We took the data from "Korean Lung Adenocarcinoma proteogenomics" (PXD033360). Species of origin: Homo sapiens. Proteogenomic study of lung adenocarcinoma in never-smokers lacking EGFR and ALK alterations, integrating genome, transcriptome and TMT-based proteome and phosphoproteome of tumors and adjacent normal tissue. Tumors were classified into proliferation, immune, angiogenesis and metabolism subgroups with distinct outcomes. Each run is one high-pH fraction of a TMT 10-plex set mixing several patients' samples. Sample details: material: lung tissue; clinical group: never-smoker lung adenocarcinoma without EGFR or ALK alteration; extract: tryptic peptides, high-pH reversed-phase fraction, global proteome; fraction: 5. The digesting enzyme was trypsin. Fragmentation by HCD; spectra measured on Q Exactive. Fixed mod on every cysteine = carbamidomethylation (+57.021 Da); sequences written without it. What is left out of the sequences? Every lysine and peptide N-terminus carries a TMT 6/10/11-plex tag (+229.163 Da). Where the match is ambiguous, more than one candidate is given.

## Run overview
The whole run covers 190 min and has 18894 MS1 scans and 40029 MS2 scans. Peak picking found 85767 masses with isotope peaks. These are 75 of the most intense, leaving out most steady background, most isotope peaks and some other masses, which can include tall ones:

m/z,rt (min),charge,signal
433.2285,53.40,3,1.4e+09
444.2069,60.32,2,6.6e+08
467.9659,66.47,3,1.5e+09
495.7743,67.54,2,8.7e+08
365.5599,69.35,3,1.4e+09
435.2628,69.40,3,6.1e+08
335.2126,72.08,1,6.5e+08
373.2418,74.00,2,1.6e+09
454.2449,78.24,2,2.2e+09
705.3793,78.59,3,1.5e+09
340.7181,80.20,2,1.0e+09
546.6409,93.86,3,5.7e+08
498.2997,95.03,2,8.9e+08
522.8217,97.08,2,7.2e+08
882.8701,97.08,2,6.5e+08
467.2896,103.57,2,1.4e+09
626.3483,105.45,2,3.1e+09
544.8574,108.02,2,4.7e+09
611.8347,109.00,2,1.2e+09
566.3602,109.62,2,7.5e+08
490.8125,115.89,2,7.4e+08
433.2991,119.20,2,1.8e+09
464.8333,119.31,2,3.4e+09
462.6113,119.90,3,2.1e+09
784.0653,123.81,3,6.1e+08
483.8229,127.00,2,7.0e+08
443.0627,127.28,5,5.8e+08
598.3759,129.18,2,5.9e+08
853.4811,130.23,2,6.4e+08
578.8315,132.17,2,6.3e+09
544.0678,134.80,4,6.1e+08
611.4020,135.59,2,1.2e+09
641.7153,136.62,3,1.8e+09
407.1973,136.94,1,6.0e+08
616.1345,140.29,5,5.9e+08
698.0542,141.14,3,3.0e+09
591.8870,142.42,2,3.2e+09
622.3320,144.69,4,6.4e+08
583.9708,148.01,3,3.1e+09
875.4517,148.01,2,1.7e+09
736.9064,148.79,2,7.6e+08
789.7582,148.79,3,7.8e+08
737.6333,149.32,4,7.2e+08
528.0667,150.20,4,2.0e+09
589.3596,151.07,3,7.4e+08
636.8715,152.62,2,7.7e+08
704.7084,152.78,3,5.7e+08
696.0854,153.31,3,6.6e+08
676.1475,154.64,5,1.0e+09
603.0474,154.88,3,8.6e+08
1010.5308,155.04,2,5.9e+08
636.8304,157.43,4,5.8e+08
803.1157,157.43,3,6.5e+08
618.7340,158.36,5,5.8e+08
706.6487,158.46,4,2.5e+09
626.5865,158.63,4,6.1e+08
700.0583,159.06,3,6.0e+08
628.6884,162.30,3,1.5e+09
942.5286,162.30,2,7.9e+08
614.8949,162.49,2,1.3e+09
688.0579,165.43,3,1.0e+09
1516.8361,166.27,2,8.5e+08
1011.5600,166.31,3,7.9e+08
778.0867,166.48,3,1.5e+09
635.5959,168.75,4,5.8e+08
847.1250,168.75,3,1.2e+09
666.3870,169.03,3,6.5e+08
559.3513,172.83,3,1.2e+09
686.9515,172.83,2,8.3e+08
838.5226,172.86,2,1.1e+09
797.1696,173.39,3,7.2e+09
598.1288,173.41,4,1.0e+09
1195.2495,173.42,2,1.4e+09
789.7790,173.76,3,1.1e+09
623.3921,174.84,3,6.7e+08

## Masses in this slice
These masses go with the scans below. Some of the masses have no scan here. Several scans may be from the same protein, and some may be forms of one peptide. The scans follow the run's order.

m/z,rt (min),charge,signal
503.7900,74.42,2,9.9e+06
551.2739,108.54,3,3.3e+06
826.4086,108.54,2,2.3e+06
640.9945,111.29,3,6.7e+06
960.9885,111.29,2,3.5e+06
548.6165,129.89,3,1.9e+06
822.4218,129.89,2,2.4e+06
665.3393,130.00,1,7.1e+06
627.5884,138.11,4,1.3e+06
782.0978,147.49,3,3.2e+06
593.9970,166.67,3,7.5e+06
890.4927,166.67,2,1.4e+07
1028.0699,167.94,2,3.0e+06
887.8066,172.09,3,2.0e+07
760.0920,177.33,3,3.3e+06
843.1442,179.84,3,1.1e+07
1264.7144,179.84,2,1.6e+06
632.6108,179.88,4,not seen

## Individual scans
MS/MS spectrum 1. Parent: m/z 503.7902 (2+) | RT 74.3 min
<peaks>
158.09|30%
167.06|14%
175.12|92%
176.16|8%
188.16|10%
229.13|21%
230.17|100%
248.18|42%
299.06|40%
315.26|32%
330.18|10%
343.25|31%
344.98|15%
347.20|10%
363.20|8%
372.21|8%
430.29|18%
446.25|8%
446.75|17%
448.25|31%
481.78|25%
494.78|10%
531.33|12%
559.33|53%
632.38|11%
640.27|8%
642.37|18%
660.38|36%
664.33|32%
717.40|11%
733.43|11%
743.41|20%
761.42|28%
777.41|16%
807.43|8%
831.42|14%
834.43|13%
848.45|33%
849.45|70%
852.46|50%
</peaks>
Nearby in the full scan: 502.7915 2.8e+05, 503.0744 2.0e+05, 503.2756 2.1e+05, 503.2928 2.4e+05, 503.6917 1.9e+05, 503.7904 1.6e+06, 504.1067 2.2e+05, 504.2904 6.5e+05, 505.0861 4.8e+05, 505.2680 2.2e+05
Suggested sequence: ISETTAR
Confidence: 99%
Source protein: ATP-dependent 6-phosphofructokinase, liver type (PFKL, P17858)
Assignments: cleaved tag 230.17, y1 175.12, b3 559.33, b4 660.38, y6 664.33, a1 315.26, b1 343.25, y4 448.25, y1-NH3 158.09, b5 761.42, y2-NH3 229.13, b5-H2O 743.41, b2 430.29, b4-H2O 642.37, a3 531.33, a4 632.38, a5 733.43, prec-H2O^2 494.78, y3 347.20, y3-NH3 330.18

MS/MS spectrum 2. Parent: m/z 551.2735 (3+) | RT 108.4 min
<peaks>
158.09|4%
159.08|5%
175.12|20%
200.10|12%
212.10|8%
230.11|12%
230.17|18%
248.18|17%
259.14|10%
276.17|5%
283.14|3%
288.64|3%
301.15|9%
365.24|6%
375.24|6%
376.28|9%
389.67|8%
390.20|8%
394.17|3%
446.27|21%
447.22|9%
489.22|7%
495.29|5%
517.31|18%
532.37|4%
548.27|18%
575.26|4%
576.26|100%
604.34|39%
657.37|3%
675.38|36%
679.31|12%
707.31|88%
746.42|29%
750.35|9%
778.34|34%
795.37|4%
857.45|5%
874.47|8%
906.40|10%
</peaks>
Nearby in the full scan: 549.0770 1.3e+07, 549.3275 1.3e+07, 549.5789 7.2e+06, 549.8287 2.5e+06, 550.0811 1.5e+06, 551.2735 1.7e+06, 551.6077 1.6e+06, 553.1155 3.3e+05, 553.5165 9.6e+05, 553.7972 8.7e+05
Suggested sequence: CGEMAQAASAAVTR
Confidence: 99%
Source protein: Valine--tRNA ligase (VARS1, P26640)
Assignments: b3 576.26, b4 707.31, y6 604.34, y7 675.38, b5 778.34, y8 746.42, y4 446.27, y1 175.12, a3 548.27, y5 517.31, cleaved tag 230.17, AAS internal 230.11, AQ internal 200.10, a4 679.31, b6 906.40, y2-NH3 259.14, b2 447.22, AASA internal 301.15, a5 750.35, b1 390.20, AAS-H2O internal 212.10, y9 874.47, y3 375.24, y2 276.17, AS internal 159.08, y9-NH3 857.45, y1-NH3 158.09, y7-H2O 657.37

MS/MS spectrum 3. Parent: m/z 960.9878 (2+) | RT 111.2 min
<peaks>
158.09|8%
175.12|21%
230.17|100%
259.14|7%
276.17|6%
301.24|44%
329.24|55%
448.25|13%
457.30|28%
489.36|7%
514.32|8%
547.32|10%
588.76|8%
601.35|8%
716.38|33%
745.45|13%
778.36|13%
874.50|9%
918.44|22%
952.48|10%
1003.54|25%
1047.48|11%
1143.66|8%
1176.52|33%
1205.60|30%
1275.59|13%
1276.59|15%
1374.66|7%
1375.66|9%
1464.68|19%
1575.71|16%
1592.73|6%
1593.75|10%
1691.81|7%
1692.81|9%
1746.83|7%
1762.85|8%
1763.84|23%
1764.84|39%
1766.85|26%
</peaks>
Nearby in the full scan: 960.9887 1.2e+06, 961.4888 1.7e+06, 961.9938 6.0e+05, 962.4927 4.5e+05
Suggested sequence: VQGSDSDEEVVVATTR
Confidence: 99%
Source protein: Valine--tRNA ligase (VARS1, P26640)
Assignments: cleaved tag 230.17, b1 329.24, a1 301.24, b9 1176.52, b5 716.38, y11 1205.60, b2 457.30, y9 1003.54, b7 918.44, y1 175.12, y14 1464.68, y15-NH3 1575.71, b10+i 1276.59, y4 448.25, y7 745.45, b10 1275.59, b8 1047.48, y15+i 1593.75, y5 547.32, prec-NH3^2 952.48, y8 874.50, b11+i 1375.66, b4 601.35, y1-NH3 158.09, b3 514.32, y2-NH3 259.14, b11 1374.66, y2 276.17, y15 1592.73

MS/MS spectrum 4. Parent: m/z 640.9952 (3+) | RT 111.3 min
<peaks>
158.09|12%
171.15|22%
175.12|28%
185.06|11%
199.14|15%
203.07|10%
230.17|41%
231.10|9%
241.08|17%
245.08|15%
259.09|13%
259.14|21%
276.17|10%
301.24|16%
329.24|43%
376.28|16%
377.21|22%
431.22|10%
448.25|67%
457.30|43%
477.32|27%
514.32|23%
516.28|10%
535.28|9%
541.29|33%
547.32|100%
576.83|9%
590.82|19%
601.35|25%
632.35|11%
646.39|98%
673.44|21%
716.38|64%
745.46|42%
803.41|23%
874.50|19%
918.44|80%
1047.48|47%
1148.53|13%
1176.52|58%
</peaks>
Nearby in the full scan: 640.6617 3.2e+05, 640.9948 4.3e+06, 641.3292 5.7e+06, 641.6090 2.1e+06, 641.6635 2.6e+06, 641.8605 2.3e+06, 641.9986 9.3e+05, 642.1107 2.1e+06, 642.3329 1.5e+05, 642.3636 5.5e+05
The same neutral mass as scan 3, in a different charge state and at about the same time. Shared peaks include that scan's b8, b9, y1, y2, y4, y5, y7 and y8.
Suggested sequence: VQGSDSDEEVVVATTR
Confidence: 99%
Source protein: Valine--tRNA ligase (VARS1, P26640)
Assignments: y5 547.32, y6 646.39, b7 918.44, y4 448.25, b5 716.38, b9 1176.52, b8 1047.48, b1 329.24, b2 457.30, y7 745.46, cleaved tag 230.17, y1 175.12, b4 601.35, b6 803.41, b3 514.32, y3 377.21, VV-CO internal 171.15, y2-NH3 259.14, y8 874.50, EE-H2O internal 241.08, a1 301.24, DE internal 245.08, VV internal 199.14, a9 1148.53, EE internal 259.09, y1-NH3 158.09, SD-H2O internal 185.06, y4-NH3 431.22, y2 276.17, SD internal 203.07, EE-CO internal 231.10

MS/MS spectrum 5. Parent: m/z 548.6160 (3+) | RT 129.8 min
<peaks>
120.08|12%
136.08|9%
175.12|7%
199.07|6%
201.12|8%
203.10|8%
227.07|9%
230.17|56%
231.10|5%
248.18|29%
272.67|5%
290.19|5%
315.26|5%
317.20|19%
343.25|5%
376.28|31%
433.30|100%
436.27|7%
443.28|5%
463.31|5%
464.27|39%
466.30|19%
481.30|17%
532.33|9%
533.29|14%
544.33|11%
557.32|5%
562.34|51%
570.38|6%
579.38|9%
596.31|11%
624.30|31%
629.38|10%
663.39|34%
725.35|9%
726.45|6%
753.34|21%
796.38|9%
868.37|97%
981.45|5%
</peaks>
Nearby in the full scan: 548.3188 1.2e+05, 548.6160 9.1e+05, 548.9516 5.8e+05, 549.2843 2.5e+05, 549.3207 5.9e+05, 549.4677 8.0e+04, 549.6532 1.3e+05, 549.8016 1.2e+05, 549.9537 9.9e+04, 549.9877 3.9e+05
Suggested sequence: SFCEDLTEGK
Confidence: 99%
Source protein: Geranylgeranyl pyrophosphate synthase (GGPS1, O95749)
Assignments: y2 433.30, b5 868.37, cleaved tag 230.17, y3 562.34, b2 464.27, y4 663.39, y1 376.28, b3 624.30, b4 753.34, b1 317.20, immonium F 120.08, a3 596.31, y3-H2O 544.33, a4 725.35, TE-CO internal 203.10, a2 436.27, b6 981.45, TE internal 231.10, y3-H2O^2 272.67

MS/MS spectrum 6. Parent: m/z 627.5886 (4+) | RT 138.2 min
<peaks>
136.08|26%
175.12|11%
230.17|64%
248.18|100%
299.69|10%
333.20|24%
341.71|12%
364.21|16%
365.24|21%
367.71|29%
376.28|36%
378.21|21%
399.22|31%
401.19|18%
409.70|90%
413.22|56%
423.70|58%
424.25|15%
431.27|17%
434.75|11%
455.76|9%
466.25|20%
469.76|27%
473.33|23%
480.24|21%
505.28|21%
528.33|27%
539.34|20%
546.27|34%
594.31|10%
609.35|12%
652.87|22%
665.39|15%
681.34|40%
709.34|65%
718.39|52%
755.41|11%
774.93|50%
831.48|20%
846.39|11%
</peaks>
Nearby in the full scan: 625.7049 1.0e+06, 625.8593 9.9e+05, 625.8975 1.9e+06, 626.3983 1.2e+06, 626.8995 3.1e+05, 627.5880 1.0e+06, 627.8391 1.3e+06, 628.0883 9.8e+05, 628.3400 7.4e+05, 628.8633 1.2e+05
Suggested sequence: DSNYHLLMSVQESLERK
Confidence: 99%
Source protein: Glutamate dehydrogenase 1, mitochondrial (GLUD1, P00367)
Assignments: b4 709.34, cleaved tag 230.17, b5^2 423.70, y10^2 718.39, y11^2 774.93, a4 681.34, y1 376.28, b3 546.27, immonium Y 136.08, y9^2 652.87, b6^2 480.24, y12^2 831.48, y5^2 431.27, y8^2 609.35, b5 846.39

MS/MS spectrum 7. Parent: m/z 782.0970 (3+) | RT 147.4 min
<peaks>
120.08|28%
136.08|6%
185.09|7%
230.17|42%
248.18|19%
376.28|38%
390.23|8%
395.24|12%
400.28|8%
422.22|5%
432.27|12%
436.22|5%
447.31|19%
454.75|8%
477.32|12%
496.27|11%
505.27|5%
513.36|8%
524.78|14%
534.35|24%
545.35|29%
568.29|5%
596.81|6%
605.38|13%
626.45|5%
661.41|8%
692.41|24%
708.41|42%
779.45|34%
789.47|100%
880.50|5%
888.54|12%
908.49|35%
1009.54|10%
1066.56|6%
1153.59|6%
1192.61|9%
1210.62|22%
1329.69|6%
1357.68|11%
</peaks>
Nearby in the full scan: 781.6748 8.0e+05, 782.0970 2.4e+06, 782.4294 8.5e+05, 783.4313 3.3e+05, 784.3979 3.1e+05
Suggested sequence: TTIYAETGSGFVVPSASAK
Confidence: 99%
Source protein: 2,4-dienoyl-CoA reductase [(3E)-enoyl-CoA-producing], mitochondrial (DECR1, Q16698)
Assignments: y6 789.47, b4 708.41, cleaved tag 230.17, y1 376.28, b6 908.49, b5 779.45, b3 545.35, immonium F 120.08, y3 534.35, y5 692.41, b10 1210.62, y2 447.31, y4 605.38, b2 432.27, y7 888.54, y6^2 395.24, b11 1357.68, b7 1009.54, b10-H2O 1192.61, PS internal 185.09, a11 1329.69, b8 1066.56, b9 1153.59, immonium Y 136.08, a6 880.50

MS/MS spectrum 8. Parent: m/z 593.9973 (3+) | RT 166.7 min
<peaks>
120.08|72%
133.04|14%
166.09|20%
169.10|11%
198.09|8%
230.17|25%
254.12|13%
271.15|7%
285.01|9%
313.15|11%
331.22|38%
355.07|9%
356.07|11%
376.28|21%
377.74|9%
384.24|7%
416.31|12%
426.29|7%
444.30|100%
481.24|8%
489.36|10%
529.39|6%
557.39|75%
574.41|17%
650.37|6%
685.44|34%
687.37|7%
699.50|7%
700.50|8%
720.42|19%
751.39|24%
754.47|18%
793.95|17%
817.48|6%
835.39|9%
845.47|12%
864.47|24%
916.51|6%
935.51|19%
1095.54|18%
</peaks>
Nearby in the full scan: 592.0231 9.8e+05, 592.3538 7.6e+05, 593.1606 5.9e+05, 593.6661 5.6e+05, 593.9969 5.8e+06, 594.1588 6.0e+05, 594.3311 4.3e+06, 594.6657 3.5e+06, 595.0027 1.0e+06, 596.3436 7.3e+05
Suggested sequence: TILQCALNRPAFF
Confidence: 99%
Source protein: Annexin A7 (ANXA7, P20073)
Assignments: b2 444.30, b3 557.39, immonium F 120.08, b1 331.22, b4 685.44, cleaved tag 230.17, y7 864.47, y6 751.39, y1 166.09, y8 935.51, y9 1095.54, immonium C(cam) 133.04, a2 416.31, b5 845.47, y2 313.15, PA internal 169.10, y4 481.24, LNR internal 384.24, b2-H2O 426.29, NR internal 271.15, b6 916.51, b9^2 650.37, a3 529.39, a5 817.48

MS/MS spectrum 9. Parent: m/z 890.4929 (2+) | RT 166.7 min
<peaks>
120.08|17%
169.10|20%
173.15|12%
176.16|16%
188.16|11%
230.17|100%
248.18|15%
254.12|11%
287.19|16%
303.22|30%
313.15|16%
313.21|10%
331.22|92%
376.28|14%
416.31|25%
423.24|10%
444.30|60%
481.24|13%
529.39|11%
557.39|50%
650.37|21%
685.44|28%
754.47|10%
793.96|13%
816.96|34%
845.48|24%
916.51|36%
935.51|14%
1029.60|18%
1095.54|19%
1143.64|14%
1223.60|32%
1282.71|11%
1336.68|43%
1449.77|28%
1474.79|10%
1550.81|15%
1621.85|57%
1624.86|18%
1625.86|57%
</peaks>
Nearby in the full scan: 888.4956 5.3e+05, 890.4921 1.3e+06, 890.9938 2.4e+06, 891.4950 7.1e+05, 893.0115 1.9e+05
Same neutral mass as scan 8, in a different charge state and at about the same time. The peaks in common include that scan's b4, b5, b6, b9^2, y2, y4, y8 and y9.
Suggested sequence: TILQCALNRPAFF
Confidence: 99%
Source protein: Annexin A7 (ANXA7, P20073)
Assignments: cleaved tag 230.17, b1 331.22, b2 444.30, b3 557.39, y11 1336.68, b6 916.51, y10 1223.60, a1 303.22, b4 685.44, y12 1449.77, a2 416.31, b5 845.48, b9^2 650.37, PA internal 169.10, y9 1095.54, b7 1029.60, immonium F 120.08, y2 313.15, y8 935.51, b8 1143.64, y4 481.24, a3 529.39, b9-NH3 1282.71

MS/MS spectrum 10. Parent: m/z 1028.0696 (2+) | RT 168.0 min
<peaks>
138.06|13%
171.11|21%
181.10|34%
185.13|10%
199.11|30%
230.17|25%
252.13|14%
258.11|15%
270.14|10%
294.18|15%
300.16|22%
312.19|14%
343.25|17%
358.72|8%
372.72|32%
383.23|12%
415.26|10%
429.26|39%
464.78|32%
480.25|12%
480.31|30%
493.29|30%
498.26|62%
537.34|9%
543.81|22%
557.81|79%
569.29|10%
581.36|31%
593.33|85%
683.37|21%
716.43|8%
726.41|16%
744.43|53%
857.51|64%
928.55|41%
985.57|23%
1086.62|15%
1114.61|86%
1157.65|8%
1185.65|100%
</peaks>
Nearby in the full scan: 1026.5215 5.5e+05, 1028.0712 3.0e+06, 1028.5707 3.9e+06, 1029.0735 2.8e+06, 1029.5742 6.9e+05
Suggested sequence: LHTYLAGEAPTLADLAAV
Confidence: 99%
Source protein: Valine--tRNA ligase (VARS1, P26640)
Assignments: b9 1185.65, b8 1114.61, b9^2 593.33, b5 857.51, PTLAD internal 498.26, b4 744.43, b6 928.55, PT-H2O internal 181.10, b3 581.36, PT internal 199.11, b2 480.31, cleaved tag 230.17, b7 985.57, LAD internal 300.16, y2-H2O 171.11, b11-H2O^2 683.37, b1 343.25, b4-H2O 726.41, AGE internal 258.11, a8 1086.62, PTL-H2O internal 294.18, APT-H2O internal 252.13, PTL internal 312.19, APTL internal 383.23, APT internal 270.14, LA internal 185.13, a4 716.43, a9 1157.65

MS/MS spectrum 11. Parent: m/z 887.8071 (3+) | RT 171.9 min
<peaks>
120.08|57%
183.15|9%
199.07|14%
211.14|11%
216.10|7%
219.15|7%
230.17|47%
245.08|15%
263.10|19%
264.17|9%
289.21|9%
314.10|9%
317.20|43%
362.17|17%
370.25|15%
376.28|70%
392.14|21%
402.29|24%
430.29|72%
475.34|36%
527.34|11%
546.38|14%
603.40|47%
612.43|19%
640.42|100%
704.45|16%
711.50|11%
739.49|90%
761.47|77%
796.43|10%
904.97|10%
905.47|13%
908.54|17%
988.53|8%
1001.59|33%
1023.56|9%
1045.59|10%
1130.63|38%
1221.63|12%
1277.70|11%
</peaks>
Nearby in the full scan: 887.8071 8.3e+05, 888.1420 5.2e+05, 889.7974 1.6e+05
Suggested sequence: SLPIVFDEFVDM[+15.9949]DFGTGAVK
Confidence: 90%
Source protein: Valine--tRNA ligase (VARS1, P26640)
Assignments: b4 640.42, b5 739.49, y6 761.47, b2 430.29, y1 376.28, immonium F 120.08, cleaved tag 230.17, y4 603.40, b1 317.20, b8 1130.63, y2 475.34, b7 1001.59, a2 402.29, FDE internal 392.14, FD internal 263.10, a4 612.43, VFD internal 362.17, y7 908.54, y5 704.45, DE internal 245.08, y3 546.38, y10-CH4SO 1221.63, b9 1277.70, a5 711.50, b3 527.34, LP internal 211.14, a1 289.21, LP-CO internal 183.15, y8 1023.56, GTG internal 216.10

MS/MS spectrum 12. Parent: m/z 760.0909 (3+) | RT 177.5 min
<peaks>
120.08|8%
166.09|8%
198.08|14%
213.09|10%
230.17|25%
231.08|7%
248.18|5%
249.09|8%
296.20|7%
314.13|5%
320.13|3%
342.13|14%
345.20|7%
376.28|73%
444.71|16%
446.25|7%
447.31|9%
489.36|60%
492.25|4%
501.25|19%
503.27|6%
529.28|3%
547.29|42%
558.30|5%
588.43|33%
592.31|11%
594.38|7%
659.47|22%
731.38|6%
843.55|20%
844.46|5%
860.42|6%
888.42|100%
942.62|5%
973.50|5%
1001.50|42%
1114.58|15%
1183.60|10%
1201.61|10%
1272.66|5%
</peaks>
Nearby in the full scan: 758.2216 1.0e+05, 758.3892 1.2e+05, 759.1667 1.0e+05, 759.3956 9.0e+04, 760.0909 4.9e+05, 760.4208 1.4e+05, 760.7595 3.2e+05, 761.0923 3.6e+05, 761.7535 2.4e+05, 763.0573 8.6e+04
Suggested sequence: DTTPDELLSAVM[+15.9949]TAVLK
Confidence: 99%
Source protein: 3-ketoacyl-CoA thiolase, peroxisomal (ACAA1, P09110)
Assignments: b6 888.42, y1 376.28, y2 489.36, b3 547.29, b7 1001.50, y3 588.43, cleaved tag 230.17, y4 659.47, y6-CH4SO 843.55, b8 1114.58, PDE internal 342.13, PD internal 213.09, b9 1201.61, b9-H2O 1183.60, M[+15.9949]T internal 249.09, b1 345.20, M[+15.9949]T-H2O internal 231.08, b2 446.25, a6 860.42, y7-CH4SO 942.62, b10 1272.66, a7 973.50, TPD internal 314.13, b3-H2O 529.28, M[+15.9949]TA internal 320.13

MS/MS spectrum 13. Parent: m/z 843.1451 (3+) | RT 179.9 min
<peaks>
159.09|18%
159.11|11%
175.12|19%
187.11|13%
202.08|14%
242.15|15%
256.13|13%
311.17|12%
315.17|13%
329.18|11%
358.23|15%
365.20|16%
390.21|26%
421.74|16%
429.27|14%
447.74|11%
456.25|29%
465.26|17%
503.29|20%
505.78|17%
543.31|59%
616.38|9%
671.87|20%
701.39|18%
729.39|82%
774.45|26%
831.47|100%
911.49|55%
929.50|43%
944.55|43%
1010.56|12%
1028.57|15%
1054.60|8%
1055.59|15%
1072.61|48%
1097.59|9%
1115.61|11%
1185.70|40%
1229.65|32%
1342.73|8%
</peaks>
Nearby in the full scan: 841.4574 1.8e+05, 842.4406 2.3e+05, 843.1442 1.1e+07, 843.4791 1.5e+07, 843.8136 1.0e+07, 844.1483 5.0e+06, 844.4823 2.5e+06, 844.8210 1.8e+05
Suggested sequence: QANWLSVSNIIQLGGTIIGSAR
Confidence: 99%
Source protein: ATP-dependent 6-phosphofructokinase, liver type (PFKL, P17858)
Assignments: y9 831.47, b4 729.39, b3 543.31, b6-H2O 911.49, y11 1072.61, y10 944.55, b6 929.50, y12 1185.70, b9 1229.65, y4 390.21, y8 774.45, y5 503.29, y1 175.12, immonium W 159.09, a4 701.39, b1 358.23, y11-NH3 1055.59, b7 1028.57, IQ internal 242.15, SN internal 202.08, b2 429.27, SV internal 187.11, SNI internal 315.17, b7-H2O 1010.56, LGGT internal 329.18, b8 1115.61, SV-CO internal 159.11, b8-H2O 1097.59, y6 616.38, y11-H2O 1054.60, b10 1342.73

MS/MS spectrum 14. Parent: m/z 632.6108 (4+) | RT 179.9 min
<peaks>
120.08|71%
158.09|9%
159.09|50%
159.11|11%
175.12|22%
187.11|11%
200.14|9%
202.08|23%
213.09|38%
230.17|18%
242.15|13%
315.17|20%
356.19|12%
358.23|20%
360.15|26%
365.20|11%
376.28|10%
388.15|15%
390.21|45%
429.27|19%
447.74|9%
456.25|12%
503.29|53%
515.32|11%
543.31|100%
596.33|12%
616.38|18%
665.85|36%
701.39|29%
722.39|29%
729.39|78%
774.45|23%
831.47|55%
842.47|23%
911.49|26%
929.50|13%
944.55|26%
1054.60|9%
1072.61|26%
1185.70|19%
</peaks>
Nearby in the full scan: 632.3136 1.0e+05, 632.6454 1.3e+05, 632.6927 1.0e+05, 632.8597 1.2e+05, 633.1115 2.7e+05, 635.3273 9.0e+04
The same neutral mass as scan 13, in a different charge state and at about the same time. The peaks in common include scan 13's y4, y5, y6, y8, y9, y10, y11 and y12.
Suggested sequence: QANWLSVSNIIQLGGTIIGSAR
Confidence: 99%
Source protein: ATP-dependent 6-phosphofructokinase, liver type (PFKL, P17858)
Assignments: b3 543.31, b4 729.39, y9 831.47, y5 503.29, immonium W 159.09, y4 390.21, a4 701.39, y10 944.55, y11 1072.61, b6-H2O 911.49, y8 774.45, b5 842.47, SN internal 202.08, y1 175.12, b1 358.23, SNI internal 315.17, y12 1185.70, b2 429.27, y6 616.38, cleaved tag 230.17, IQ internal 242.15, b6 929.50, QLGG internal 356.19, SV-CO internal 159.11, SV internal 187.11, a3 515.32, y1-NH3 158.09, y11-H2O 1054.60

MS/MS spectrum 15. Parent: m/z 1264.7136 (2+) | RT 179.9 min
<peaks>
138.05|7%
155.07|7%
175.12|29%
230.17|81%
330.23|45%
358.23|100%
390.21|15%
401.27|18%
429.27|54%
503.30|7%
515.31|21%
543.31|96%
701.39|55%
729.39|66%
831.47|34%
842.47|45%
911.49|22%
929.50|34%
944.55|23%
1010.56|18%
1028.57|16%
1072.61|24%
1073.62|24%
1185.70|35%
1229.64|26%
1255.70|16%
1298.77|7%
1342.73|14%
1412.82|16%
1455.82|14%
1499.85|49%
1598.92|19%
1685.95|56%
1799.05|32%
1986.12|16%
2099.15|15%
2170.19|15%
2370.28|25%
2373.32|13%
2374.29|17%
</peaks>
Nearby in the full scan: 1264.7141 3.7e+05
Suggested sequence: QANWLSVSNIIQLGGTIIGSAR via the M+1 peak
Confidence: 99%
Source protein: ATP-dependent 6-phosphofructokinase, liver type (PFKL, P17858)
Assignments: b1 358.23, b3 543.31, cleaved tag 230.17, b4 729.39, y17 1685.95, a4 701.39, b2 429.27, y15 1499.85, b5 842.47, a1 330.23, y12 1185.70, b6 929.50, y9 831.47, y18 1799.05, y1 175.12, b9 1229.64, y11+i 1073.62, y11 1072.61, y10 944.55, b6-H2O 911.49, a3 515.31, y16 1598.92, b7-H2O 1010.56, a2 401.27, b7 1028.57, prec-NH3^2 1255.70, y14 1412.82, y20 2099.15, y21 2170.19, y4 390.21, b10 1342.73, b11 1455.82, y13 1298.77, y5 503.30

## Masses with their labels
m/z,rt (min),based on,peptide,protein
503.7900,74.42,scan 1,ISETTAR,PFKL
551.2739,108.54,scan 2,CGEMAQAASAAVTR,VARS1
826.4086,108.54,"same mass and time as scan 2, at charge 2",CGEMAQAASAAVTR,VARS1
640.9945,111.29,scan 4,VQGSDSDEEVVVATTR,VARS1
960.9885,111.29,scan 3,VQGSDSDEEVVVATTR,VARS1
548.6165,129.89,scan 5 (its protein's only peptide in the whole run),SFCEDLTEGK,GGPS1 (rests on one peptide)
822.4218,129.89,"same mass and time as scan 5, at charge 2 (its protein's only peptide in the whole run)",SFCEDLTEGK,GGPS1 (rests on one peptide)
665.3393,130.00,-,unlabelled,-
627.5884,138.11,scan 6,DSNYHLLMSVQESLERK,GLUD1
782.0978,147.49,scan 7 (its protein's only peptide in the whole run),TTIYAETGSGFVVPSASAK,DECR1 (rests on one peptide)
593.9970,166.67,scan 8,TILQCALNRPAFF,ANXA7
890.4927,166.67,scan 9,TILQCALNRPAFF,ANXA7
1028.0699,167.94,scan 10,LHTYLAGEAPTLADLAAV,VARS1
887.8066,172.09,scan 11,SLPIVFDEFVDM[+15.9949]DFGTGAVK,VARS1
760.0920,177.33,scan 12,DTTPDELLSAVM[+15.9949]TAVLK,ACAA1
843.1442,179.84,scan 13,QANWLSVSNIIQLGGTIIGSAR,PFKL
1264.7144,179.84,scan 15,QANWLSVSNIIQLGGTIIGSAR via the M+1 peak,PFKL
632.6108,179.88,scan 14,QANWLSVSNIIQLGGTIIGSAR,PFKL

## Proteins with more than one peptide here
- Scans 1, 13, 14 and 15: 2 peptides of ATP-dependent 6-phosphofructokinase, liver type (PFKL, P17858). These scans cover residues 67-88 and 145-151 of its 780 residues.
- Scans 2, 3, 4, 10 and 11: 4 peptides of Valine--tRNA ligase (VARS1, P26640). These scans cover residues 148-165, 522-537, 572-591 and 682-695 of its 1264 residues.